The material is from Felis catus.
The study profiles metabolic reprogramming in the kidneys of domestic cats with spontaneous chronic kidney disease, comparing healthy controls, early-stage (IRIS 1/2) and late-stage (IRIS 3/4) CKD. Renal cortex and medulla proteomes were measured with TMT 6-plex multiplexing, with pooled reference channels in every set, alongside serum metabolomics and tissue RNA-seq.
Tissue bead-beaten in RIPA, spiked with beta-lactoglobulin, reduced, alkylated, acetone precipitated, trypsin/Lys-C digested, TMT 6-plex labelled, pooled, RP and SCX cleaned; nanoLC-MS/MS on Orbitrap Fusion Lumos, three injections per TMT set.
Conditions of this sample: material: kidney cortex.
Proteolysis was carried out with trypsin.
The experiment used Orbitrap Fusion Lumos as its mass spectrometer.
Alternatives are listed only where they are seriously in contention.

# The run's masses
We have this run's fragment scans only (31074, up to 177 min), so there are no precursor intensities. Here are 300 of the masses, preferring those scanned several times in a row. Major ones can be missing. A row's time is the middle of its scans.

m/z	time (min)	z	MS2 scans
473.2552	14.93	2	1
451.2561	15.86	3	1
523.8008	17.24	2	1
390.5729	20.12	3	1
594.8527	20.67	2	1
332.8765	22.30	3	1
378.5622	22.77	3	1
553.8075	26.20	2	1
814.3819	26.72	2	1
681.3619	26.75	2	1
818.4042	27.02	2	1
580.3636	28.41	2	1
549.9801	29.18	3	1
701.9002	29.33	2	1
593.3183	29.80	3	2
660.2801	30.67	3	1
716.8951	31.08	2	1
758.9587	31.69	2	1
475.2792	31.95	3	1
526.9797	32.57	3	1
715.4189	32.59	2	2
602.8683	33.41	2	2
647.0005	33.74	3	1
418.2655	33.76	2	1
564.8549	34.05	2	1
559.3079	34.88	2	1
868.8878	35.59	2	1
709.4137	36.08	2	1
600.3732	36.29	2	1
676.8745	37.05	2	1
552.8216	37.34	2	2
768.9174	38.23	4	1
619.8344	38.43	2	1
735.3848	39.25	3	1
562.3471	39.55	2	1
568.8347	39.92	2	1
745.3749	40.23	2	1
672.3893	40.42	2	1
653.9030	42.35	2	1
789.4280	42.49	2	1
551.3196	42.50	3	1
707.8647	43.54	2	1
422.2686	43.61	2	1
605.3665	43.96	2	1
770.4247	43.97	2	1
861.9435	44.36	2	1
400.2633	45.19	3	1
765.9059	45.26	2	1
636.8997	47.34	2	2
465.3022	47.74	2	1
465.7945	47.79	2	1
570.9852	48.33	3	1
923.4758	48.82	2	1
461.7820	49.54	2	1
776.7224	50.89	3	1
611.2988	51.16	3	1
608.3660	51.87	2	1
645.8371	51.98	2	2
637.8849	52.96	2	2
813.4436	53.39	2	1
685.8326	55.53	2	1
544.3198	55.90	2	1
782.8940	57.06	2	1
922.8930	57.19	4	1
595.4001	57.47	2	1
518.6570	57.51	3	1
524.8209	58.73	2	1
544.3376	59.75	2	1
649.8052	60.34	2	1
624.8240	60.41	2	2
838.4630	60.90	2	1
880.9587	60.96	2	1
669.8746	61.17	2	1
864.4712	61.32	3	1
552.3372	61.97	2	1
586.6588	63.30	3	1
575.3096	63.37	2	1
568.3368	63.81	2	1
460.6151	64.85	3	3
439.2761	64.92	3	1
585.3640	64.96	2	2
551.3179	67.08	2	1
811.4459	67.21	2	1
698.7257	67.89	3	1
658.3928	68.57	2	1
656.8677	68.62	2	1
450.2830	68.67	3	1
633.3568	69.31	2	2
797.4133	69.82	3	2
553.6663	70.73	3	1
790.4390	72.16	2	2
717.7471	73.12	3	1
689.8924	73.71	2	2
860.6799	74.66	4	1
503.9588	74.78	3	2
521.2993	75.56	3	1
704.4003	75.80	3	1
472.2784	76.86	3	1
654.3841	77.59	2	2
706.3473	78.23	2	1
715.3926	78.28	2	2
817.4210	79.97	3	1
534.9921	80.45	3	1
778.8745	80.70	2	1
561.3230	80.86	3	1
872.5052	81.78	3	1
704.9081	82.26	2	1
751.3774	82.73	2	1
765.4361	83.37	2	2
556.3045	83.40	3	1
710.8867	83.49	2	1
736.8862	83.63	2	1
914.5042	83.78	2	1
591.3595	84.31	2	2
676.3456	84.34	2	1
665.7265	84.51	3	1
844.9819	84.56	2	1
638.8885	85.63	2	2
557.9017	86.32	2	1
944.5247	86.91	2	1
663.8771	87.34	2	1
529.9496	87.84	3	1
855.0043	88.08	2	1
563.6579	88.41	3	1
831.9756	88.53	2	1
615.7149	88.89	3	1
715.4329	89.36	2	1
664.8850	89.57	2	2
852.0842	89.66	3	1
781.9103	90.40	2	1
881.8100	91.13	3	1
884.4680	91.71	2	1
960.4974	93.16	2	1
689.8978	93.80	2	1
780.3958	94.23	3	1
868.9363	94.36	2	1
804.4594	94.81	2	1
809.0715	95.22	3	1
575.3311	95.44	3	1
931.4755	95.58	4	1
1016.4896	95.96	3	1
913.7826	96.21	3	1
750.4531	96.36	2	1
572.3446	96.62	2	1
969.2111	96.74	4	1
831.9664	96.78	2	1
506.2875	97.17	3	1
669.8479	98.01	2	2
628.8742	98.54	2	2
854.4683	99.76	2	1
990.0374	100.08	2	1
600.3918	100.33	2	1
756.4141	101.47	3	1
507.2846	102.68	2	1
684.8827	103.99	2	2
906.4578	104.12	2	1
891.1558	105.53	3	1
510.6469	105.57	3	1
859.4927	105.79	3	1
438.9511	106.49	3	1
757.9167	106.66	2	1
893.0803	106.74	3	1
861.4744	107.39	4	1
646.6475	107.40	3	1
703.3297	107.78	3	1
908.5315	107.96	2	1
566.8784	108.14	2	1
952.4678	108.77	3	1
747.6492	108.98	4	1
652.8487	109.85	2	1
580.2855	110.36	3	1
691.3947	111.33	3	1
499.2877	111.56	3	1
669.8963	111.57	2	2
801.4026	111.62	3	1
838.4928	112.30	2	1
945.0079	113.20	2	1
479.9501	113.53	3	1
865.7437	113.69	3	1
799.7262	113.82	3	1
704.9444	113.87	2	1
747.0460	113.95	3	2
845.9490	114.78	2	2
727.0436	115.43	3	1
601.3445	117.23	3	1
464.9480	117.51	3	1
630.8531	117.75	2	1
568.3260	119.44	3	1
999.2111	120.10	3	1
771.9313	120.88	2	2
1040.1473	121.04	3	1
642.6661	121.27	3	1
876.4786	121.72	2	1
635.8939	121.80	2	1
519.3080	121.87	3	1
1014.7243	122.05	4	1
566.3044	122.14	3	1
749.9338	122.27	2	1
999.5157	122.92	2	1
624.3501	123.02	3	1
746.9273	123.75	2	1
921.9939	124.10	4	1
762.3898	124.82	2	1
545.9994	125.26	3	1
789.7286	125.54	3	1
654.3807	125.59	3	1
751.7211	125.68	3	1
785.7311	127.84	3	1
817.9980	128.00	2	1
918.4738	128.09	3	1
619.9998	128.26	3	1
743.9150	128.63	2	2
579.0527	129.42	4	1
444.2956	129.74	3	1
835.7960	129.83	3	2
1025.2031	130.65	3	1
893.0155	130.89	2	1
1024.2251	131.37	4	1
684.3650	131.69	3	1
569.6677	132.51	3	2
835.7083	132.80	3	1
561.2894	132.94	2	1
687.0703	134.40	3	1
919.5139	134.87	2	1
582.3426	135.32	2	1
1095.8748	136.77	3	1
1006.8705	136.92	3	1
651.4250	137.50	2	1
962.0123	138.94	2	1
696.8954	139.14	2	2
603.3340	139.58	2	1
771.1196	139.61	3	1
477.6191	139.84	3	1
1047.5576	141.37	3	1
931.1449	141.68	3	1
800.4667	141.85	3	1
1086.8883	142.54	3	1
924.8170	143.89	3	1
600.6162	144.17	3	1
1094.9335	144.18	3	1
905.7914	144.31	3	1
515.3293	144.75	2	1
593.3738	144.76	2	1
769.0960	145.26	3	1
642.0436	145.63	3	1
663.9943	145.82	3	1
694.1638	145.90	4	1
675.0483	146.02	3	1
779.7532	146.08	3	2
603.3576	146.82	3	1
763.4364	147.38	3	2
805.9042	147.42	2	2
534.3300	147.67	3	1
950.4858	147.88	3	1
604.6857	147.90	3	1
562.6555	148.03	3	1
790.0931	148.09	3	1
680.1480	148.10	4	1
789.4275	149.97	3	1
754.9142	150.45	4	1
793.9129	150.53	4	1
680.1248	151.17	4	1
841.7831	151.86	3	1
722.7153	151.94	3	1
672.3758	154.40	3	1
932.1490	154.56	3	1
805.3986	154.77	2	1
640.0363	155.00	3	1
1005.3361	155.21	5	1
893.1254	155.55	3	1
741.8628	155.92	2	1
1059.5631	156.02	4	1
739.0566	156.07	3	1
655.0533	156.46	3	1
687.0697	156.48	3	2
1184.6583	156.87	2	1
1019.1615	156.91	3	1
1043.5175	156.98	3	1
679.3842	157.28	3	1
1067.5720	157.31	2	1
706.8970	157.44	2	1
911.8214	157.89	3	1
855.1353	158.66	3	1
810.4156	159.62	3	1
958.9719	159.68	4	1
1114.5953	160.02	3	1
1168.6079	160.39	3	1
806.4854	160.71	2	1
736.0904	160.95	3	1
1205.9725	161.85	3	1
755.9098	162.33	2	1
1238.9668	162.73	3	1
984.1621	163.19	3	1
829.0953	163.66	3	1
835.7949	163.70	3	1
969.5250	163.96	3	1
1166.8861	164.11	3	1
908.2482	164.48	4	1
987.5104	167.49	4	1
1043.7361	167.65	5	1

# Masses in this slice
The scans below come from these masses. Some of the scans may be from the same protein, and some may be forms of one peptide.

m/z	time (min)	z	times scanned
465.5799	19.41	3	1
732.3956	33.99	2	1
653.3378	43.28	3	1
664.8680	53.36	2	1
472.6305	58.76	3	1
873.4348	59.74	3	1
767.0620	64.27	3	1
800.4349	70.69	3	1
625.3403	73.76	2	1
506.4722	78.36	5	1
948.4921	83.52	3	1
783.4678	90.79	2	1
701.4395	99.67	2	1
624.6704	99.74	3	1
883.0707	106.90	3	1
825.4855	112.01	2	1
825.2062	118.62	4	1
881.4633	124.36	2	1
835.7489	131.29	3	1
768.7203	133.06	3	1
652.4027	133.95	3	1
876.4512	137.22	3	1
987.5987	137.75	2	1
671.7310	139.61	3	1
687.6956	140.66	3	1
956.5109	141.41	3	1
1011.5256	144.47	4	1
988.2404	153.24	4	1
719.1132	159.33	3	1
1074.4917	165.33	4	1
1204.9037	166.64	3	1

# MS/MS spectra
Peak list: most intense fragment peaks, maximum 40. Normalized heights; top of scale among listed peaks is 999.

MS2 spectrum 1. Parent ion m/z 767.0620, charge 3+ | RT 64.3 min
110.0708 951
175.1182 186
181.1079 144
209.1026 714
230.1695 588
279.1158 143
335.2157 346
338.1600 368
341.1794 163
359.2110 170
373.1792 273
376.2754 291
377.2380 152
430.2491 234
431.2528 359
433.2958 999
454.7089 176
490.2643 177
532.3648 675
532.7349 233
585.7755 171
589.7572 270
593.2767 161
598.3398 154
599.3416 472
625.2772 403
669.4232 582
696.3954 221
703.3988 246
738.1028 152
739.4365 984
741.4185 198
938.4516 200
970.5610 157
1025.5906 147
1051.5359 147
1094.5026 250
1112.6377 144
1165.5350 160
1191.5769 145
Assigned peaks: 376.2754 -> y1; 433.2958 -> y2; 532.3648 -> y3; 669.4232 -> y4; 335.2157 -> y4^2; 1025.5906 -> y8; 209.1026 -> b2; 338.1600 -> b3-H2O; 181.1079 -> a2; 279.1158 -> internal FM; 110.0708 -> imm H; 230.1695 -> whole tag
Candidates: {"HAFMGVASVESASGEAVHVGK[+229.1629]": 0.90}
From: Alpha-2-HS-glycoprotein (AHSG, A0ABI7YYG7)

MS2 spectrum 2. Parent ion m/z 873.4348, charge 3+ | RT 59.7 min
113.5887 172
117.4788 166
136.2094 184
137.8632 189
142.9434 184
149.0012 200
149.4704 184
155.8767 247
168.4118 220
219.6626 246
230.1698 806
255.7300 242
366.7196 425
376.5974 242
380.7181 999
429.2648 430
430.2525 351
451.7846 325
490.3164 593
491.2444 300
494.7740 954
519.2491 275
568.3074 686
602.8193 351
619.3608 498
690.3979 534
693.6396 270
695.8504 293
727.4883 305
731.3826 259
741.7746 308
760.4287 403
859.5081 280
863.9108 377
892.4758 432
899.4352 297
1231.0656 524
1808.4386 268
Assigned peaks: 490.3164 -> y3; 619.3608 -> y4; 690.3979 -> y5; 892.4758 -> y7; 429.2648 -> b2; 760.4287 -> b5; 380.7181 -> b5^2; 430.2525 -> b6^2; 494.7740 -> b7^2; 568.3074 -> b8^2; 863.9108 -> b14^2; 899.4352 -> b15^2; 602.8193 -> b9-H2O^2; 230.1698 -> whole tag
Candidates: {"[+229.1629]-QAPPHVEFSTSNSDAMAEGGK[+229.1629]": 0.99}
From: A-kinase anchor protein 2 C-terminal domain-containing protein (PALM2AKAP2, A0ABI7WIE6)

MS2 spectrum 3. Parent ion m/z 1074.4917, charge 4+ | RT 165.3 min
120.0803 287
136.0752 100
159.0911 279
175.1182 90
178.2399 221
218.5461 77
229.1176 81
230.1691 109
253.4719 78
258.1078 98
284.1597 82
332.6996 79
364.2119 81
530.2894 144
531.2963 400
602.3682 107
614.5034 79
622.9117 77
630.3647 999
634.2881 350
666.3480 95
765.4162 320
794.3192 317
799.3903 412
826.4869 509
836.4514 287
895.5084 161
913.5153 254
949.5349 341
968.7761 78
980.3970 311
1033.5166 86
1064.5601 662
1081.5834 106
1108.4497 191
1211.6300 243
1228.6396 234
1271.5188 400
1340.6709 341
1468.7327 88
Assigned peaks: 175.1182 -> y1; 634.2881 -> y6; 794.3192 -> y7; 980.3970 -> y8; 1108.4497 -> y9; 1271.5188 -> y10; 531.2963 -> b3; 630.3647 -> b4; 826.4869 -> b6; 913.5153 -> b7; 1228.6396 -> b9; 895.5084 -> b7-H2O; 1081.5834 -> b8-H2O; 602.3682 -> a4; 229.1176 -> internal EV; 284.1597 -> internal PVS; 120.0803 -> imm F; 136.0752 -> imm Y; 159.0911 -> imm W; 230.1691 -> whole tag
Candidates: {"[+229.1629]-ATEVPVSWESFNNGDC[+57.0215]FILDLGNDIYQWC[+57.0215]GSNSNR isolated at M+1": 0.85}
From: Gelsolin (GSN, A0ABI7X3H6)

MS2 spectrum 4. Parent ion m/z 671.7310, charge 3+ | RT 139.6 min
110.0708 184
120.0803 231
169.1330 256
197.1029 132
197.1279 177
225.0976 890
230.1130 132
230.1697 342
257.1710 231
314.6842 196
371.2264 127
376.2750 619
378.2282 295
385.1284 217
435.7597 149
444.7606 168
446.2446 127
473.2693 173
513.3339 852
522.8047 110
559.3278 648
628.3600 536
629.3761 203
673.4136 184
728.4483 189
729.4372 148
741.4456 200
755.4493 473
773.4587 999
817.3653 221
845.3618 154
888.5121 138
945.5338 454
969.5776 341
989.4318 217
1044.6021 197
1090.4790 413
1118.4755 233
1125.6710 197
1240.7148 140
Assigned peaks: 376.2750 -> y1; 513.3339 -> y2; 257.1710 -> y2^2; 628.3600 -> y3; 314.6842 -> y3^2; 741.4456 -> y4; 371.2264 -> y4^2; 888.5121 -> y5; 444.7606 -> y5^2; 945.5338 -> y6; 473.2693 -> y6^2; 1044.6021 -> y7; 522.8047 -> y7^2; 1240.7148 -> y9; 446.2446 -> b2; 559.3278 -> b3; 773.4587 -> b5; 969.5776 -> b7; 1125.6710 -> b9; 755.4493 -> b5-H2O; 169.1330 -> internal PV-CO; 197.1279 -> internal PV; 110.0708 -> imm H; 120.0803 -> imm F; 230.1697 -> whole tag
Candidates: {"[+229.1629]-DTLITPVVGFIDHK[+229.1629]": 0.99}
From: Nudix hydrolase domain-containing protein (NUDT7, A0ABI7WP96)

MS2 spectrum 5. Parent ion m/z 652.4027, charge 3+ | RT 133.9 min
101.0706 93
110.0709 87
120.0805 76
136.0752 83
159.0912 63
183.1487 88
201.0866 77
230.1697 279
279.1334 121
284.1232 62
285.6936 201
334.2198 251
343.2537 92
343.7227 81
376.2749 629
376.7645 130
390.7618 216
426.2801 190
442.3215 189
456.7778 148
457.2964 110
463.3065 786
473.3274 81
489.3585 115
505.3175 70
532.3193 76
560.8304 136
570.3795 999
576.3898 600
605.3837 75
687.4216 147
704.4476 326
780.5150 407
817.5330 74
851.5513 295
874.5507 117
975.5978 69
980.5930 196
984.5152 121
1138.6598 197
Assigned peaks: 376.2749 -> y1; 463.3065 -> y2; 576.3898 -> y3; 704.4476 -> y4; 817.5330 -> y5; 874.5507 -> y6; 975.5978 -> y7; 343.2537 -> b1; 442.3215 -> b2; 570.3795 -> b3; 780.5150 -> b5; 851.5513 -> b6; 980.5930 -> b7; 1138.6598 -> b9; 687.4216 -> y4-NH3; 343.7227 -> y4-H2O^2; 201.0866 -> internal AE; 101.0706 -> imm Q; 230.1697 -> whole tag
Candidates: {"[+229.1629]-IVQPLAETGLQLSK[+229.1629]": 0.99}
From: Acyl-CoA dehydrogenase family member 11 (ACAD11, A0ABI8A4X9)

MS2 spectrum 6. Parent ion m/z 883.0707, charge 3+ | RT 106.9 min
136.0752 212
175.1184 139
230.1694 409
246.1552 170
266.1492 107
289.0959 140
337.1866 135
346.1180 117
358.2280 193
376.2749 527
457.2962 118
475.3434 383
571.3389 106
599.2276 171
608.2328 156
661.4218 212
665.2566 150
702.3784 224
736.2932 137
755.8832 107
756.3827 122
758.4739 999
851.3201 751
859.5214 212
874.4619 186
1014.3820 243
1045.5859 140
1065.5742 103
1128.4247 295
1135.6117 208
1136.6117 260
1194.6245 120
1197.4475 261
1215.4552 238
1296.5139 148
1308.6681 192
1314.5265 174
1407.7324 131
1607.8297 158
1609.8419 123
Assigned peaks: 376.2749 -> y1; 475.3434 -> y2; 661.4218 -> y3; 758.4739 -> y4; 859.5214 -> y5; 1045.5859 -> y7; 665.2566 -> b3; 736.2932 -> b4; 851.3201 -> b5; 1014.3820 -> b6; 1128.4247 -> b7; 1215.4552 -> b8; 1314.5265 -> b9; 1197.4475 -> b8-H2O; 1296.5139 -> b9-H2O; 289.0959 -> internal C[+57.0215]Q; 346.1180 -> internal C[+57.0215]QG; 136.0752 -> imm Y; 230.1694 -> whole tag
Candidates: {"[+229.1629]-DC[+57.0215]C[+57.0215]ADYNSVC[+57.0215]QGETPWVK[+229.1629]": 0.99}
From: Ectonucleotide pyrophosphatase/phosphodiesterase family member 3 (ENPP3, A0ABI7XG65)

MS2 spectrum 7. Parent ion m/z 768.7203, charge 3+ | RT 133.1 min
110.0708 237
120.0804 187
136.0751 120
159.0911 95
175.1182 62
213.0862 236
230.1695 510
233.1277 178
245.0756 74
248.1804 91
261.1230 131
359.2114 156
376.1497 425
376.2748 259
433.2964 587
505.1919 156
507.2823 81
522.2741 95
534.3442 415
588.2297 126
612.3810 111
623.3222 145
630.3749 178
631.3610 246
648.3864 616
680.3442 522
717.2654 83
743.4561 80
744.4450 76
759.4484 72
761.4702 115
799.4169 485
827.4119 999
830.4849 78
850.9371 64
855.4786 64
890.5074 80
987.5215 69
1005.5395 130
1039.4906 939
Assigned peaks: 376.2748 -> y1; 433.2964 -> y2; 534.3442 -> y3; 648.3864 -> y4; 761.4702 -> y5; 890.5074 -> y6; 1005.5395 -> y7; 359.2114 -> b1; 522.2741 -> b2; 623.3222 -> b3; 680.3442 -> b4; 827.4119 -> b5; 1039.4906 -> b7; 630.3749 -> y4-H2O; 631.3610 -> y4-NH3; 743.4561 -> y5-H2O; 744.4450 -> y5-NH3; 987.5215 -> y7-H2O; 799.4169 -> a5; 213.0862 -> internal PD; 233.1277 -> internal PY-CO; 245.0756 -> internal DE; 261.1230 -> internal PY; 376.1497 -> internal DPY; 505.1919 -> internal PYDE; 588.2297 -> internal PDPYD; 120.0804 -> imm F; 136.0751 -> imm Y; 230.1695 -> whole tag
Candidates: {"[+229.1629]-EYTGFPDPYDELNTGK[+229.1629]": 0.99}
From: C2 domain-containing protein (MYOF, A0ABI7XJ63)

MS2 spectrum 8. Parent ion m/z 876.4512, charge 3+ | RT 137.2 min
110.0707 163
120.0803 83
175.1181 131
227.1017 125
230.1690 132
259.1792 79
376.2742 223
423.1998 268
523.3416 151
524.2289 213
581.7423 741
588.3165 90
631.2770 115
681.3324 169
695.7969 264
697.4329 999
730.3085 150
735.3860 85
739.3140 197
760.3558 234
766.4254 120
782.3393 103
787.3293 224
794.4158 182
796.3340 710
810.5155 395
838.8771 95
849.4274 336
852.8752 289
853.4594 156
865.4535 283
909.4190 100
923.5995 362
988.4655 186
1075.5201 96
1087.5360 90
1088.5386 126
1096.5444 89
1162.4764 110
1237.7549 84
Assigned peaks: 175.1181 -> y1; 697.4329 -> y7; 810.5155 -> y8; 923.5995 -> y9; 1237.7549 -> y12; 423.1998 -> b5^2; 524.2289 -> b7^2; 1162.4764 -> b8; 581.7423 -> b8^2; 631.2770 -> b9^2; 695.7969 -> b10^2; 739.3140 -> b11^2; 796.3340 -> b12^2; 852.8752 -> b13^2; 909.4190 -> b14^2; 730.3085 -> b11-H2O^2; 787.3293 -> b12-H2O^2; 230.1690 -> whole tag
Candidates: {"[+229.1629]-DRDNDSDDVESNLLLPAGIALR": 0.99}
From: C2 domain-containing protein (MYOF, A0ABI7XJ63)

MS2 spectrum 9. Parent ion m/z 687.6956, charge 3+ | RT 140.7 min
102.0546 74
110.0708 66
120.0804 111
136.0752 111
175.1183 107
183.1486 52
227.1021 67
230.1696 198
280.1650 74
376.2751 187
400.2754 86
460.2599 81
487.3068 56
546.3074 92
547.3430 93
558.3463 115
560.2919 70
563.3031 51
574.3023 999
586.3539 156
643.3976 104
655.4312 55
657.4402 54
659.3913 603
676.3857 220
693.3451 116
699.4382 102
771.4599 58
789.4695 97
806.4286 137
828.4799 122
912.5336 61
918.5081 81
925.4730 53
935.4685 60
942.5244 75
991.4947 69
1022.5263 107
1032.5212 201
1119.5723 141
Assigned peaks: 175.1183 -> y1; 693.3451 -> y5; 806.4286 -> y6; 935.4685 -> y7; 1032.5212 -> y8; 400.2754 -> b2; 586.3539 -> b3; 699.4382 -> b4; 828.4799 -> b5; 942.5244 -> b6; 102.0546 -> imm E; 110.0708 -> imm H; 120.0804 -> imm F; 136.0752 -> imm Y; 230.1696 -> whole tag
Candidates: {"[+229.1629]-LGWLENSPELFYAHR": 0.99}
From: Acyl-coenzyme A oxidase (ACOX2, A0ABI7YSE2)

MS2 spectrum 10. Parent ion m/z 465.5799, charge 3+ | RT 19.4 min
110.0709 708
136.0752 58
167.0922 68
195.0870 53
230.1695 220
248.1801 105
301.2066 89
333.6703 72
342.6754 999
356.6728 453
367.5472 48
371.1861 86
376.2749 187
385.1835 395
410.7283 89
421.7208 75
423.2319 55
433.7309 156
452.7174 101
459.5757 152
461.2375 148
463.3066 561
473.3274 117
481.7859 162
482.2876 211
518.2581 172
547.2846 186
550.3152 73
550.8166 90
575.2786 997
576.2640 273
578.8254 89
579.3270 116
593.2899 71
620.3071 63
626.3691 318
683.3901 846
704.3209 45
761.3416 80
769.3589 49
Assigned peaks: 376.2749 -> y1; 463.3066 -> y2; 626.3691 -> y3; 683.3901 -> y4; 410.7283 -> y5^2; 301.2066 -> b1; 461.2375 -> b2; 518.2581 -> b3; 575.2786 -> b4; 356.6728 -> b5^2; 769.3589 -> b6; 385.1835 -> b6^2; 547.2846 -> a4; 459.5757 -> p-H2O^3; 167.0922 -> internal GH-CO; 195.0870 -> internal GH; 110.0709 -> imm H; 136.0752 -> imm Y; 230.1695 -> whole tag
Candidates: {"[+229.1629]-AC[+57.0215]GGHGYSK[+229.1629]": 0.99}
From: Acyl-coenzyme A oxidase (ACOX2, A0ABI7YSE2)

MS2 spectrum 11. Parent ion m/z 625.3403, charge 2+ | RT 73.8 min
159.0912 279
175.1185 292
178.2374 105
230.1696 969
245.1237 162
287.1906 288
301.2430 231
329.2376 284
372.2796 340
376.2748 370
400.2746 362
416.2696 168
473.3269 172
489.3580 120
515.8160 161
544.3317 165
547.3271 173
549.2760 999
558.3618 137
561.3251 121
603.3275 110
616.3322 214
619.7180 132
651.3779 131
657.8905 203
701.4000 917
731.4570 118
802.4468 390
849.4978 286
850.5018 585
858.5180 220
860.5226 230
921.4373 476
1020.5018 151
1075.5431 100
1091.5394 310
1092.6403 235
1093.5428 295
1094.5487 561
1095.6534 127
Assigned peaks: 175.1185 -> y1; 549.2760 -> y4; 921.4373 -> y8; 329.2376 -> b1; 416.2696 -> b2; 701.4000 -> b5; 802.4468 -> b6; 245.1237 -> y2-NH3; 301.2430 -> a1; 616.3322 -> p-H2O^2; 159.0912 -> imm W; 230.1696 -> whole tag
Candidates: {"[+229.1629]-VSLGDTWSR": 0.99}
From: Acyl-coenzyme A oxidase (ACOX2, A0ABI7YSE2)

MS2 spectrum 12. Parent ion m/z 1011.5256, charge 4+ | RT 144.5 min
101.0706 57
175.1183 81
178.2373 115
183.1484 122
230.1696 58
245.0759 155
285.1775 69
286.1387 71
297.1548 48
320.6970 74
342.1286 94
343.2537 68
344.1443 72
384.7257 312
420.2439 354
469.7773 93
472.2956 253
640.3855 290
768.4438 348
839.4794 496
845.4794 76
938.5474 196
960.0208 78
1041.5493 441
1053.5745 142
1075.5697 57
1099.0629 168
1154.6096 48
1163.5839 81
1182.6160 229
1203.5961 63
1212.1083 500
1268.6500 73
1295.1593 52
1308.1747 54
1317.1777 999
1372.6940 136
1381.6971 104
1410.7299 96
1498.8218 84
Assigned peaks: 175.1183 -> y1; 845.4794 -> y7; 1075.5697 -> y9; 1498.8218 -> y13; 960.0208 -> y16^2; 1041.5493 -> y17^2; 1099.0629 -> y18^2; 1163.5839 -> y19^2; 1212.1083 -> y20^2; 1268.6500 -> y21^2; 1317.1777 -> y22^2; 1381.6971 -> y23^2; 343.2537 -> b1; 472.2956 -> b2; 640.3855 -> b4; 768.4438 -> b5; 839.4794 -> b6; 938.5474 -> b7; 1053.5745 -> b8; 1182.6160 -> b9; 1410.7299 -> b11; 1203.5961 -> y20-NH3^2; 1308.1747 -> y22-H2O^2; 1372.6940 -> y23-H2O^2; 245.0759 -> internal DE; 286.1387 -> internal AVD; 297.1548 -> internal PAQ; 342.1286 -> internal PED; 344.1443 -> internal VDE; 101.0706 -> imm Q; 230.1696 -> whole tag
Candidates: {"[+229.1629]-IEPAQAVDEVEPLPEDYYTRPVNLTEVTTLQQR": 0.99}
From: Dynactin subunit 4 (DCTN4, A0ABI7YEC5)

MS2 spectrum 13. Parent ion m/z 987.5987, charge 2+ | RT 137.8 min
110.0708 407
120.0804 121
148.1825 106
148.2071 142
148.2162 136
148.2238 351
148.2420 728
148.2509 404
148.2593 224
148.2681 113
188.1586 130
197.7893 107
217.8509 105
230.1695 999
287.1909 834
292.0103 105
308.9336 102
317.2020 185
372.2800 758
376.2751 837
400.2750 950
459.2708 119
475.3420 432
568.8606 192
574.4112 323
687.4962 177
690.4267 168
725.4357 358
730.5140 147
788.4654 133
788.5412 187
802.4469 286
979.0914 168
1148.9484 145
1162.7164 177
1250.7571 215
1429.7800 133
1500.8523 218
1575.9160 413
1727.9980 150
Assigned peaks: 376.2751 -> y1; 475.3420 -> y2; 574.4112 -> y3; 687.4962 -> y4; 788.5412 -> y5; 1162.7164 -> y9; 287.1909 -> b1; 400.2750 -> b2; 725.4357 -> b5; 372.2800 -> a2; 979.0914 -> p-NH3^2; 230.1695 -> whole tag
Candidates: {"[+229.1629]-GIPLDSSSSLTIVVK[+229.1629]": 0.99}
From: C2 domain-containing protein (MYOF, A0ABI7XJ63)

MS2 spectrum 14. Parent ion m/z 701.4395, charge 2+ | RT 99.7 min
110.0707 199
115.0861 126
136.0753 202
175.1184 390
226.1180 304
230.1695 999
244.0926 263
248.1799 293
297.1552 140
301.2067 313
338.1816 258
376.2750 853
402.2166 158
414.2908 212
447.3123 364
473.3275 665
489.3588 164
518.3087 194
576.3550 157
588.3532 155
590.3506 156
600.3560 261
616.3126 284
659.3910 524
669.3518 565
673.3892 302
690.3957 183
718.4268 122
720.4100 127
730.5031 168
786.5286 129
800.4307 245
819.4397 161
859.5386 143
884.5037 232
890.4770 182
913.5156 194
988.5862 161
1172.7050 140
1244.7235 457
Assigned peaks: 376.2750 -> y1; 489.3588 -> y2; 730.5031 -> y4; 859.5386 -> y5; 988.5862 -> y6; 301.2067 -> b1; 414.2908 -> b2; 800.4307 -> b5; 913.5156 -> b6; 230.1695 -> whole tag
Candidates: {"[+229.1629]-ALEEQLLK[+229.1629]": 0.99}
From: Alpha-(1,6)-fucosyltransferase (FUT8, A0ABI7Y934)

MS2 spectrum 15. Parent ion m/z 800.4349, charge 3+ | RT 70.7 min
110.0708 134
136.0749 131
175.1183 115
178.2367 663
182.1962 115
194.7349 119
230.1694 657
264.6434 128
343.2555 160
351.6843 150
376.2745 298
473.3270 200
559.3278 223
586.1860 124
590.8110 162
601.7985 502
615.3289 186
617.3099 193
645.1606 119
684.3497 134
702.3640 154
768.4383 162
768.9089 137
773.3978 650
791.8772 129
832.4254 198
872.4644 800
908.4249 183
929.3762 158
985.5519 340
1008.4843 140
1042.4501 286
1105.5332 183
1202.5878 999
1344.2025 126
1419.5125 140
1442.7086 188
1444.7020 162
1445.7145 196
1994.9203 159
Assigned peaks: 175.1183 -> y1; 1008.4843 -> y10; 1105.5332 -> y11; 1202.5878 -> y12; 601.7985 -> y12^2; 615.3289 -> b5; 702.3640 -> b6; 773.3978 -> b7; 872.4644 -> b8; 985.5519 -> b9; 684.3497 -> b6-H2O; 110.0708 -> imm H; 230.1694 -> whole tag
Candidates: {"[+229.1629]-AAAGDSAVLVLPPSPGPHSSSPR": 0.90}
From: PDZ and LIM domain protein 2 (A0ABI8A1V2)

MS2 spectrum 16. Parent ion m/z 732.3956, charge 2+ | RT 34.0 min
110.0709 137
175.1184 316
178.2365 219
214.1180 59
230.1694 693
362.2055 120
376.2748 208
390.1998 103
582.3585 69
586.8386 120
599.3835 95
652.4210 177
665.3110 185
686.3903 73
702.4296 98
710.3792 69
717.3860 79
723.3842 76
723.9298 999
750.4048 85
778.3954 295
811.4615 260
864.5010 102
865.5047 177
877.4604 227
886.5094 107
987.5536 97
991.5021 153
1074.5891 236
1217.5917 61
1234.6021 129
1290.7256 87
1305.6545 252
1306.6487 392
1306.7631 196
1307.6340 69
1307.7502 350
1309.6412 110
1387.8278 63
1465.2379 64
Assigned peaks: 175.1184 -> y1; 686.3903 -> y6; 886.5094 -> y8; 987.5536 -> y9; 1074.5891 -> y10; 390.1998 -> b1; 665.3110 -> b4; 778.3954 -> b5; 877.4604 -> b6; 991.5021 -> b7; 362.2055 -> a1; 750.4048 -> a5; 723.3842 -> p-H2O^2; 230.1694 -> whole tag
Candidates: {"[+229.1629]-C[+57.0215]STSIVNQAVR": 0.99}
From: PDZ and LIM domain protein 2 (A0ABI8A1V2)

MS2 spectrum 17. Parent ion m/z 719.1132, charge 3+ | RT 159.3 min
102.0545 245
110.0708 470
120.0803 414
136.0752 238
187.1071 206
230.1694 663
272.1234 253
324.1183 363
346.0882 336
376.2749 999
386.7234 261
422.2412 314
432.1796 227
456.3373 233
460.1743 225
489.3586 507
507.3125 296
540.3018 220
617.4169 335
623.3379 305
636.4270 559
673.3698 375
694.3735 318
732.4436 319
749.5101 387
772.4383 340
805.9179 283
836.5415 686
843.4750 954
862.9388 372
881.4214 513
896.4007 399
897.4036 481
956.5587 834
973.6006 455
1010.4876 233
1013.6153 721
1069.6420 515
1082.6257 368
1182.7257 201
Assigned peaks: 376.2749 -> y1; 489.3586 -> y2; 636.4270 -> y3; 749.5101 -> y4; 836.5415 -> y5; 973.6006 -> y6; 673.3698 -> b5; 772.4383 -> b6; 843.4750 -> b7; 956.5587 -> b8; 1069.6420 -> b9; 1182.7257 -> b10; 187.1071 -> internal VS; 102.0545 -> imm E; 110.0708 -> imm H; 120.0803 -> imm F; 230.1694 -> whole tag
Candidates: {"[+229.1629]-AVSGEVALIIHSLFLK[+229.1629]": 0.99}
From: Acyl-coenzyme A oxidase (ACOX2, A0ABI7YSE2)

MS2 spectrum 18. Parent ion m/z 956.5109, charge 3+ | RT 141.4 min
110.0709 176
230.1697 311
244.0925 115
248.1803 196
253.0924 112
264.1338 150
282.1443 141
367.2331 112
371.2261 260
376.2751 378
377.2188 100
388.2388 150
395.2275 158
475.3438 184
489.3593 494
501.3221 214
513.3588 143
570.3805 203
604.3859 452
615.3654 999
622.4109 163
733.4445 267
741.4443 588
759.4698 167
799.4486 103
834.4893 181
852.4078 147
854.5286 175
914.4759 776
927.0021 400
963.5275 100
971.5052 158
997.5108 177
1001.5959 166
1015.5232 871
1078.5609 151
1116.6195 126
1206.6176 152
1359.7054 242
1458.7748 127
Assigned peaks: 376.2751 -> y1; 489.3593 -> y2; 604.3859 -> y3; 741.4443 -> y4; 371.2261 -> y4^2; 854.5286 -> y5; 1001.5959 -> y6; 1116.6195 -> y7; 1359.7054 -> y9; 1458.7748 -> y10; 927.0021 -> y14^2; 1078.5609 -> y17^2; 388.2388 -> b2; 501.3221 -> b3; 615.3654 -> b4; 799.4486 -> b6; 914.4759 -> b7; 1015.5232 -> b8; 997.5108 -> b8-H2O; 244.0925 -> internal NE; 253.0924 -> internal HD; 264.1338 -> internal PPS-H2O; 282.1443 -> internal PPS; 395.2275 -> internal PPSI; 110.0709 -> imm H; 230.1697 -> whole tag
Candidates: {"[+229.1629]-ASLNPSDTPPSIVNEDFLHDLK[+229.1629]": 0.99}
From: Alkylglycerone-phosphate synthase (AGPS, A0ABI7ZJI6)

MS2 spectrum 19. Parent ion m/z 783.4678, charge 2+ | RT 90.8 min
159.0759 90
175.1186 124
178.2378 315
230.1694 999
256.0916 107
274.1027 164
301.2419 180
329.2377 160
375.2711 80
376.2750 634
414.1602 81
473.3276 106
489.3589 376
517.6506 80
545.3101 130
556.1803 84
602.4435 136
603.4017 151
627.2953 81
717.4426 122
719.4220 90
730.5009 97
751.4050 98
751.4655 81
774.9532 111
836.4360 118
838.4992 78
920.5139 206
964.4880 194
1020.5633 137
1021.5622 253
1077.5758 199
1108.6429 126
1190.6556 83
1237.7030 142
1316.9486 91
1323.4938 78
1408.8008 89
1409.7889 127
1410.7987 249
Assigned peaks: 376.2750 -> y1; 489.3589 -> y2; 602.4435 -> y3; 730.5009 -> y4; 1108.6429 -> y7; 1237.7030 -> y8; 329.2377 -> b1; 545.3101 -> b3; 836.4360 -> b5; 964.4880 -> b6; 1077.5758 -> b7; 1190.6556 -> b8; 301.2419 -> a1; 774.9532 -> p-NH3^2; 230.1694 -> whole tag
Candidates: {"[+229.1629]-VESQYQLLK[+229.1629]": 0.99}
From: IKBKB interacting protein (IKBIP, A0ABI7Z4U2)

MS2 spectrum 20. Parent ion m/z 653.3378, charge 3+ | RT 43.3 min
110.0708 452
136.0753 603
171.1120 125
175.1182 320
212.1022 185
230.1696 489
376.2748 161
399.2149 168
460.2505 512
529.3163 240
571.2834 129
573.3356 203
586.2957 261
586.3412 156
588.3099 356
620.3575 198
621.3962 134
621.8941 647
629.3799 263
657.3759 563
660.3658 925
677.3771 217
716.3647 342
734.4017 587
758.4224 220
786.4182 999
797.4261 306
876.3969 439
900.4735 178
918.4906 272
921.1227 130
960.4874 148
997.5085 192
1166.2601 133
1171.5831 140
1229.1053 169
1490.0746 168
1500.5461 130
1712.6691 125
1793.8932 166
Assigned peaks: 175.1182 -> y1; 460.2505 -> y4; 573.3356 -> y5; 660.3658 -> y6; 797.4261 -> y7; 399.2149 -> y7^2; 960.4874 -> y8; 1171.5831 -> y10; 586.2957 -> y10^2; 529.3163 -> b3; 586.3412 -> b4; 657.3759 -> b5; 786.4182 -> b6; 997.5085 -> b8; 629.3799 -> a5; 758.4224 -> a6; 212.1022 -> internal PN; 110.0708 -> imm H; 136.0753 -> imm Y; 230.1696 -> whole tag
Candidates: {"[+229.1629]-ALN[+0.9840]GAEPNYHSLPSTR isolated at M+1": 0.80}
From: Ragulator complex protein LAMTOR1 (LAMTOR1, A0ABI8A7S9), if the peptide is right

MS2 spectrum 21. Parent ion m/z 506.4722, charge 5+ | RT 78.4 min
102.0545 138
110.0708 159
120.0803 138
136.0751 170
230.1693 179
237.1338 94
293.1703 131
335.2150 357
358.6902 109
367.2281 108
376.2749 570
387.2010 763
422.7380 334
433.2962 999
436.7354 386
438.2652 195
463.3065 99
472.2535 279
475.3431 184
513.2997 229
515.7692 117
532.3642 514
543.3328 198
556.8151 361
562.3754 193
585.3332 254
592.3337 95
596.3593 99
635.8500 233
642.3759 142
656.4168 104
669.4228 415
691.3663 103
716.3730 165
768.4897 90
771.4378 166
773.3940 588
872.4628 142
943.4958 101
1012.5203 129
Relative to scan 1, the neutral mass is about 229.16 Da heavier. The peaks in common include that scan's y1, y2, y3, y4 and y4^2. Moved by the same mass: scan 1's b2 to 438.2652.
Assigned peaks: 376.2749 -> y1; 433.2962 -> y2; 532.3642 -> y3; 669.4228 -> y4; 335.2150 -> y4^2; 768.4897 -> y5; 513.2997 -> y8^2; 556.8151 -> y9^2; 592.3337 -> y10^2; 635.8500 -> y11^2; 367.2281 -> b1; 438.2652 -> b2; 585.3332 -> b3; 293.1703 -> b3^2; 716.3730 -> b4; 358.6902 -> b4^2; 773.3940 -> b5; 387.2010 -> b5^2; 872.4628 -> b6; 436.7354 -> b6^2; 943.4958 -> b7; 472.2535 -> b7^2; 515.7692 -> b8^2; 691.3663 -> y12-H2O^2; 1012.5203 -> b8-H2O; 237.1338 -> internal VH; 102.0545 -> imm E; 110.0708 -> imm H; 120.0803 -> imm F; 230.1693 -> whole tag
Candidates: {"[+229.1629]-HAFMGVASVESASGEAVHVGK[+229.1629]": 0.99}
From: Alpha-2-HS-glycoprotein (AHSG, A0ABI7YYG7)

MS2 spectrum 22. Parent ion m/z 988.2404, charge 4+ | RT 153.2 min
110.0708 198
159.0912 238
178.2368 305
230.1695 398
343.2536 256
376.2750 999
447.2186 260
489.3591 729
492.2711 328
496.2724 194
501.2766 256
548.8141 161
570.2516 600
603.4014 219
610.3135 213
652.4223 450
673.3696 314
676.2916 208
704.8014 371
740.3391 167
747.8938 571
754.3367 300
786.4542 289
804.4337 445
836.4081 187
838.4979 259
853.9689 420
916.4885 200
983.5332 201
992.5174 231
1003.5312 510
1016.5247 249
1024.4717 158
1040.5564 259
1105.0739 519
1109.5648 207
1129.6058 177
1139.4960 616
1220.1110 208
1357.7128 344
Assigned peaks: 376.2750 -> y1; 489.3591 -> y2; 652.4223 -> y3; 838.4979 -> y4; 1040.5564 -> y6; 343.2536 -> b1; 1016.5247 -> b7; 1129.6058 -> b8; 1357.7128 -> b10; 747.8938 -> b11^2; 804.4337 -> b12^2; 853.9689 -> b13^2; 1003.5312 -> b16^2; 1109.5648 -> b18^2; 110.0708 -> imm H; 159.0912 -> imm W; 230.1695 -> whole tag
Candidates: {"[+229.1629]-LPSC[+57.0215]SLEIIDHIVGNQPDQEM[+15.9949]ESASDWYLK[+229.1629] isolated at M+1": 0.90}
From: 4-hydroxyphenylpyruvate dioxygenase (HPD, A0ABI7Z1G3)

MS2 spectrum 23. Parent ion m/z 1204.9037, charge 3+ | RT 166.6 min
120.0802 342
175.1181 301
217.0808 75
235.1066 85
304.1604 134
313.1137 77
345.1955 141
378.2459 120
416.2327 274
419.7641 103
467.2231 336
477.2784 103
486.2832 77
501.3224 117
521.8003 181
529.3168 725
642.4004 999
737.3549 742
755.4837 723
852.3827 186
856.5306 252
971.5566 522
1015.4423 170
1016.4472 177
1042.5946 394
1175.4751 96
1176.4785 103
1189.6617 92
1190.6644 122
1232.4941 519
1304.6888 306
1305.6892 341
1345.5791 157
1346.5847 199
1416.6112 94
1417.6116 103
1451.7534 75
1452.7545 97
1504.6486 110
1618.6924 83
Assigned peaks: 175.1181 -> y1; 304.1604 -> y2; 467.2231 -> y3; 737.3549 -> y6; 852.3827 -> y7; 1015.4423 -> y8; 1175.4751 -> y9; 1232.4941 -> y10; 1345.5791 -> y11; 1416.6112 -> y12; 345.1955 -> b1; 416.2327 -> b2; 529.3168 -> b3; 642.4004 -> b4; 755.4837 -> b5; 856.5306 -> b6; 971.5566 -> b7; 1042.5946 -> b8; 1189.6617 -> b9; 1304.6888 -> b10; 1451.7534 -> b11; 501.3224 -> a3; 217.0808 -> internal TD; 120.0802 -> imm F; 1016.4472 -> y8+i; 1176.4785 -> y9+i; 1190.6644 -> b9+i; 1305.6892 -> b10+i; 1346.5847 -> y11+i; 1417.6116 -> y12+i; 1452.7545 -> b11+i
Candidates: {"[+229.1629]-DAILLTDAFDFTDQSLNSALGC[+57.0215]YDGNVYER": 0.99}
From: Acyl-coenzyme A oxidase (ACOX2, A0ABI7YSE2)

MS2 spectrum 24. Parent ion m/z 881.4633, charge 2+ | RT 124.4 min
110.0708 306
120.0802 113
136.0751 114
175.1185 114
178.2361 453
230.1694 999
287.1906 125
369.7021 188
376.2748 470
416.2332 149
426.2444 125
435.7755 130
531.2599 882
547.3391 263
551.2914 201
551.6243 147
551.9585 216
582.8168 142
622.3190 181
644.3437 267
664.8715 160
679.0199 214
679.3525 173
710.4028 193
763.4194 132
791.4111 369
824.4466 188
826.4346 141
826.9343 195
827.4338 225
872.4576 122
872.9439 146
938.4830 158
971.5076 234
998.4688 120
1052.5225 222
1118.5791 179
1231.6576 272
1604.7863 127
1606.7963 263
Assigned peaks: 376.2748 -> y1; 547.3391 -> y3; 710.4028 -> y4; 824.4466 -> y5; 971.5076 -> y6; 1118.5791 -> y7; 1231.6576 -> y8; 287.1906 -> b1; 416.2332 -> b2; 531.2599 -> b3; 644.3437 -> b4; 791.4111 -> b5; 938.4830 -> b6; 1052.5225 -> b7; 763.4194 -> a5; 872.4576 -> p-H2O^2; 872.9439 -> p-NH3^2; 120.0802 -> imm F; 136.0751 -> imm Y; 230.1694 -> whole tag
Candidates: {"[+229.1629]-GEDLFFNYGNK[+229.1629]": 0.99}
From: Mannose receptor C-type 1 (MRC1, A0ABI7XE34)

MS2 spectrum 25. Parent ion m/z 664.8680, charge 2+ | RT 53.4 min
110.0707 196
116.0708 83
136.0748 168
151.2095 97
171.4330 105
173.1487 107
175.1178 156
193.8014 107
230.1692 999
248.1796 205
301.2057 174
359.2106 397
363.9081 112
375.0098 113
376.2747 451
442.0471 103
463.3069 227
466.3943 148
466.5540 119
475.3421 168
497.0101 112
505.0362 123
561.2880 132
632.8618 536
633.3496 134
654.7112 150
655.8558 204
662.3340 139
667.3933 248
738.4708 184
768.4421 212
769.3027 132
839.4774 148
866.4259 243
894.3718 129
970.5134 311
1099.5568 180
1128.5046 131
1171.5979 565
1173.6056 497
Assigned peaks: 376.2747 -> y1; 463.3069 -> y2; 667.3933 -> y4; 768.4421 -> y5; 839.4774 -> y6; 970.5134 -> y7; 359.2106 -> b1; 561.2880 -> b3; 662.3340 -> b4; 866.4259 -> b6; 655.8558 -> p-H2O^2; 230.1692 -> whole tag
Candidates: {"[+229.1629]-EMATGFSK[+229.1629]": 0.99}
From: Leukocyte receptor cluster member 4 (MBOAT7, A0ABI8AN35)

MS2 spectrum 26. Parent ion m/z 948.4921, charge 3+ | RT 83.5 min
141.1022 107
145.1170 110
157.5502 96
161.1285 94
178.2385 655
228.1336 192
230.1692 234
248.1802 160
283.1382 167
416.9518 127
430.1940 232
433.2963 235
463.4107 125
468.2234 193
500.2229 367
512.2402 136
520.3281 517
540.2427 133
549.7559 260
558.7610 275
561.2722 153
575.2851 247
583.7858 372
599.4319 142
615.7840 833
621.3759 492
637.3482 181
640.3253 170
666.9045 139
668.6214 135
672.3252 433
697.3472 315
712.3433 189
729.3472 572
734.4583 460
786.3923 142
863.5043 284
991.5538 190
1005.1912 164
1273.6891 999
Assigned peaks: 640.3253 -> y6; 1273.6891 -> y9; 637.3482 -> y9^2; 230.1692 -> whole tag
Candidates: {"[+229.1629]-YC[+57.0215]LFGNNVTLASK[+229.1629]FESGSHPR isolated at M+1": 0.20, "[+229.1629]-YC[+57.0215]LFGN[+0.9840]NVTLASK[+229.1629]FESGSHPR": 0.05, "[+229.1629]-YC[+57.0215]LFGNN[+0.9840]VTLASK[+229.1629]FESGSHPR": 0.05}
A deamidated peptide is hard to tell from a heavier isotope of the unmodified one.
From: guanylate cyclase (GUCY1A2, A0ABI7XTN8), if the peptide is right

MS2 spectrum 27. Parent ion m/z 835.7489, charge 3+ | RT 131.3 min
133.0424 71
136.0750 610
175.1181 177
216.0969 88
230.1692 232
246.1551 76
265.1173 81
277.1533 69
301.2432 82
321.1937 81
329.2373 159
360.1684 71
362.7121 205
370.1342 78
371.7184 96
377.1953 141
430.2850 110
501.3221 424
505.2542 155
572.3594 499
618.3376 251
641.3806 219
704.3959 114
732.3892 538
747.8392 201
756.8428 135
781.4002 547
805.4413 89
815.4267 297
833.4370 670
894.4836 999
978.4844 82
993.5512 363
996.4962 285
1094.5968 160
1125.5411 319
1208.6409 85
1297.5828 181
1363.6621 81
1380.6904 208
Assigned peaks: 175.1181 -> y1; 246.1551 -> y2; 377.1953 -> y3; 505.2542 -> y4; 618.3376 -> y5; 781.4002 -> y6; 894.4836 -> y7; 993.5512 -> y8; 1094.5968 -> y9; 1208.6409 -> y10; 1380.6904 -> y12; 329.2373 -> b1; 430.2850 -> b2; 501.3221 -> b3; 572.3594 -> b4; 732.3892 -> b5; 833.4370 -> b6; 996.4962 -> b7; 1125.5411 -> b8; 1297.5828 -> b10; 360.1684 -> y3-NH3; 1363.6621 -> y12-NH3; 815.4267 -> b6-H2O; 978.4844 -> b7-H2O; 301.2432 -> a1; 704.3959 -> a5; 805.4413 -> a6; 216.0969 -> internal NT; 265.1173 -> internal TY; 277.1533 -> internal LY; 133.0424 -> imm C(cam); 136.0750 -> imm Y; 230.1692 -> whole tag
Candidates: {"[+229.1629]-VTAAC[+57.0215]TYEGDNTVLYLQMAR": 0.99}
From: Acyl-coenzyme A oxidase (ACOX2, A0ABI7YSE2)

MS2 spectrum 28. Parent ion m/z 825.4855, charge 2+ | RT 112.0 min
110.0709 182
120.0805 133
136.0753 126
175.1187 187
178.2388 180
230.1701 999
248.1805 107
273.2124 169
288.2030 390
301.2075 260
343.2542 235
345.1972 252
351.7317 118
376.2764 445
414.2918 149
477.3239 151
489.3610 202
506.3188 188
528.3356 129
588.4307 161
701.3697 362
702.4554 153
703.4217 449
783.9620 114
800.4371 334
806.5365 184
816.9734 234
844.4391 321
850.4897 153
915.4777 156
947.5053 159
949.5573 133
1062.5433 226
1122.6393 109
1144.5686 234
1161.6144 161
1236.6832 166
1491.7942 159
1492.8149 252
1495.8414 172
Assigned peaks: 376.2764 -> y1; 489.3610 -> y2; 588.4307 -> y3; 806.5365 -> y5; 1122.6393 -> y8; 1236.6832 -> y9; 301.2075 -> b1; 414.2918 -> b2; 528.3356 -> b3; 844.4391 -> b6; 915.4777 -> b7; 1062.5433 -> b8; 1161.6144 -> b9; 273.2124 -> a1; 816.9734 -> p-NH3^2; 120.0805 -> imm F; 230.1701 -> whole tag
Candidates: {"[+229.1629]-ALNSNDAFVLK[+229.1629]": 0.99}
From: Gelsolin (GSN, A0ABI7X3H6)

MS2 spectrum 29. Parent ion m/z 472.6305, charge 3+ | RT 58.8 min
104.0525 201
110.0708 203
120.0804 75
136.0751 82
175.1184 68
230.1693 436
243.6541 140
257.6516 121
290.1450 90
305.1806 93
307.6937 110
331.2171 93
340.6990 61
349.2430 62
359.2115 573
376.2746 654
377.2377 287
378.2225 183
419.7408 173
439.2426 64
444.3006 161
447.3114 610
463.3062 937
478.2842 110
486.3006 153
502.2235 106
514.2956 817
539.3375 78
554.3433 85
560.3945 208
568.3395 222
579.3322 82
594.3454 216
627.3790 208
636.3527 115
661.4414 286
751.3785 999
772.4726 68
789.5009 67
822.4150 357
Assigned peaks: 376.2746 -> y1; 447.3114 -> y2; 560.3945 -> y3; 661.4414 -> y4; 789.5009 -> y5; 377.2377 -> b1; 514.2956 -> b2; 257.6516 -> b2^2; 627.3790 -> b3; 378.2225 -> b4^2; 772.4726 -> y5-NH3; 419.7408 -> b5-H2O^2; 349.2430 -> a1; 486.3006 -> a2; 110.0708 -> imm H; 120.0804 -> imm F; 230.1693 -> whole tag
Candidates: {"[+229.1629]-FHIQTIAK[+229.1629]": 0.99}
From: Acyl-coenzyme A oxidase (ACOX2, A0ABI7YSE2)

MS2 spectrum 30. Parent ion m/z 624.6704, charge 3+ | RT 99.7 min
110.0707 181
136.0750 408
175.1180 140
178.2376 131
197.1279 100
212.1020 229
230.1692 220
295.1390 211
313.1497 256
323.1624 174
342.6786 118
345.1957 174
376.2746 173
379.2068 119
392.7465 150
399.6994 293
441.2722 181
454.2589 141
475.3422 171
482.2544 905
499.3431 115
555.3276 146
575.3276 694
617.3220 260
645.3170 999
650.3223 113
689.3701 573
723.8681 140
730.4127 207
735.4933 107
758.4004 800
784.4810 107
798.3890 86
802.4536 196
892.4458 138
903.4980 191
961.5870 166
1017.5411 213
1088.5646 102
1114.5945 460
Assigned peaks: 175.1180 -> y1; 379.2068 -> y3; 575.3276 -> y5; 689.3701 -> y6; 802.4536 -> y7; 903.4980 -> y8; 1017.5411 -> y9; 1114.5945 -> y10; 345.1957 -> b1; 482.2544 -> b2; 645.3170 -> b3; 323.1624 -> b3^2; 758.4004 -> b4; 454.2589 -> a2; 617.3220 -> a3; 197.1279 -> internal PV; 212.1020 -> internal PN; 295.1390 -> internal PNT-H2O; 313.1497 -> internal PNT; 110.0707 -> imm H; 136.0750 -> imm Y; 230.1692 -> whole tag
Candidates: {"[+229.1629]-DHYIPNTLNPVFGR": 0.99}
From: C2 domain-containing protein (MYOF, A0ABI7XJ63)

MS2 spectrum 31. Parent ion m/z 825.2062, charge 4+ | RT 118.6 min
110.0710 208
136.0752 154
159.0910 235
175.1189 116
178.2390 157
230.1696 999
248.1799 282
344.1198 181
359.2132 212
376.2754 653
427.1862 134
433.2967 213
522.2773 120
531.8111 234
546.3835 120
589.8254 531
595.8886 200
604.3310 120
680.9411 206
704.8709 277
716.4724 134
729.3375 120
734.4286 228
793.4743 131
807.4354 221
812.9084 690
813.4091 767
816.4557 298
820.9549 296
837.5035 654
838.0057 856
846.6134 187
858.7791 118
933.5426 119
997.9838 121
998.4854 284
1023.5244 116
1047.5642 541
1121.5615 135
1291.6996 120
Assigned peaks: 376.2754 -> y1; 846.6134 -> y3; 595.8886 -> y6^2; 680.9411 -> y8^2; 837.5035 -> y11^2; 359.2132 -> b1; 716.4724 -> b2; 589.8254 -> b6^2; 704.8709 -> b8^2; 812.9084 -> b10^2; 997.9838 -> b14^2; 820.9549 -> p-NH3^4; 136.0752 -> imm Y; 230.1696 -> whole tag; 813.4091 -> b10^2+i; 838.0057 -> y11^2+i; 998.4854 -> b14^2+i
Candidates: {"[+229.1629]-EK[+229.1629]PSYDTETDPSEGLMNVLK[+229.1629]K[+229.1629]": 0.99}
From: Calcyclin-binding protein (CACYBP, A0ABI7WFD6)

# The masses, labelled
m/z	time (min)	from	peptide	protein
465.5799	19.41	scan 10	[+229.1629]-AC[+57.0215]GGHGYSK[+229.1629]	ACOX2
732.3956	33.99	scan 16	[+229.1629]-C[+57.0215]STSIVNQAVR	PDZ and LIM domain protein 2 (A0ABI8A1V2)
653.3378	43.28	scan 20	[+229.1629]-ALN[+0.9840]GAEPNYHSLPSTR isolated at M+1 (uncertain)	LAMTOR1, if the peptide is right
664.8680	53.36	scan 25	[+229.1629]-EMATGFSK[+229.1629]	MBOAT7
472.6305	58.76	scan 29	[+229.1629]-FHIQTIAK[+229.1629]	ACOX2
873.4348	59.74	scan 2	[+229.1629]-QAPPHVEFSTSNSDAMAEGGK[+229.1629]	PALM2AKAP2
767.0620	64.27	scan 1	HAFMGVASVESASGEAVHVGK[+229.1629]	AHSG
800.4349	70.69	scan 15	[+229.1629]-AAAGDSAVLVLPPSPGPHSSSPR	PDZ and LIM domain protein 2 (A0ABI8A1V2)
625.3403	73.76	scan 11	[+229.1629]-VSLGDTWSR	ACOX2
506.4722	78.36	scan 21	[+229.1629]-HAFMGVASVESASGEAVHVGK[+229.1629]	AHSG
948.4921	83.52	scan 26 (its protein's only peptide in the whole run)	[+229.1629]-YC[+57.0215]LFGNNVTLASK[+229.1629]FESGSHPR isolated at M+1 (only a guess)	GUCY1A2, if the peptide is right (rests on one peptide)
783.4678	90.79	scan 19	[+229.1629]-VESQYQLLK[+229.1629]	IKBIP
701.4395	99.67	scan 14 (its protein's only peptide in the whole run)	[+229.1629]-ALEEQLLK[+229.1629]	FUT8 (rests on one peptide)
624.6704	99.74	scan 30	[+229.1629]-DHYIPNTLNPVFGR	MYOF
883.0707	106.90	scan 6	[+229.1629]-DC[+57.0215]C[+57.0215]ADYNSVC[+57.0215]QGETPWVK[+229.1629]	ENPP3
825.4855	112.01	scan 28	[+229.1629]-ALNSNDAFVLK[+229.1629]	GSN
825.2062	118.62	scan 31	[+229.1629]-EK[+229.1629]PSYDTETDPSEGLMNVLK[+229.1629]K[+229.1629]	CACYBP
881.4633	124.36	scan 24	[+229.1629]-GEDLFFNYGNK[+229.1629]	MRC1
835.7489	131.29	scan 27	[+229.1629]-VTAAC[+57.0215]TYEGDNTVLYLQMAR	ACOX2
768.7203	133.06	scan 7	[+229.1629]-EYTGFPDPYDELNTGK[+229.1629]	MYOF
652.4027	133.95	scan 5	[+229.1629]-IVQPLAETGLQLSK[+229.1629]	ACAD11
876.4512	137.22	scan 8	[+229.1629]-DRDNDSDDVESNLLLPAGIALR	MYOF
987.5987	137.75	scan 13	[+229.1629]-GIPLDSSSSLTIVVK[+229.1629]	MYOF
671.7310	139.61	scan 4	[+229.1629]-DTLITPVVGFIDHK[+229.1629]	NUDT7
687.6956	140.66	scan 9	[+229.1629]-LGWLENSPELFYAHR	ACOX2
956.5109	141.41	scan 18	[+229.1629]-ASLNPSDTPPSIVNEDFLHDLK[+229.1629]	AGPS
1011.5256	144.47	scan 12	[+229.1629]-IEPAQAVDEVEPLPEDYYTRPVNLTEVTTLQQR	DCTN4
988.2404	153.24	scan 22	[+229.1629]-LPSC[+57.0215]SLEIIDHIVGNQPDQEM[+15.9949]ESASDWYLK[+229.1629] isolated at M+1	HPD
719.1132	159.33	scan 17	[+229.1629]-AVSGEVALIIHSLFLK[+229.1629]	ACOX2
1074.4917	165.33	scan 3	[+229.1629]-ATEVPVSWESFNNGDC[+57.0215]FILDLGNDIYQWC[+57.0215]GSNSNR isolated at M+1	GSN
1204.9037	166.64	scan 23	[+229.1629]-DAILLTDAFDFTDQSLNSALGC[+57.0215]YDGNVYER	ACOX2

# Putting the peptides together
- Scans 3 and 28: 2 peptides of Gelsolin (GSN, A0ABI7X3H6). These scans cover residues 209-243 and 596-606 of its 791 residues.
- Scans 7, 8, 13 and 30: 4 peptides of C2 domain-containing protein (MYOF, A0ABI7XJ63). These scans cover residues 56-70, 335-356, 512-527 and 1610-1623 of its 2080 residues.
- Scans 9, 10, 11, 17, 23, 27 and 29: 7 peptides of Acyl-coenzyme A oxidase (ACOX2, A0ABI7YSE2). These scans cover residues 8-16, 85-92, 94-124, 411-419, 430-449 and 619-648 of its 681 residues.
- Scans 15 and 16: 2 peptides of PDZ and LIM domain protein 2 (A0ABI8A1V2). These scans cover residues 243-265 and 350-360 of its 413 residues.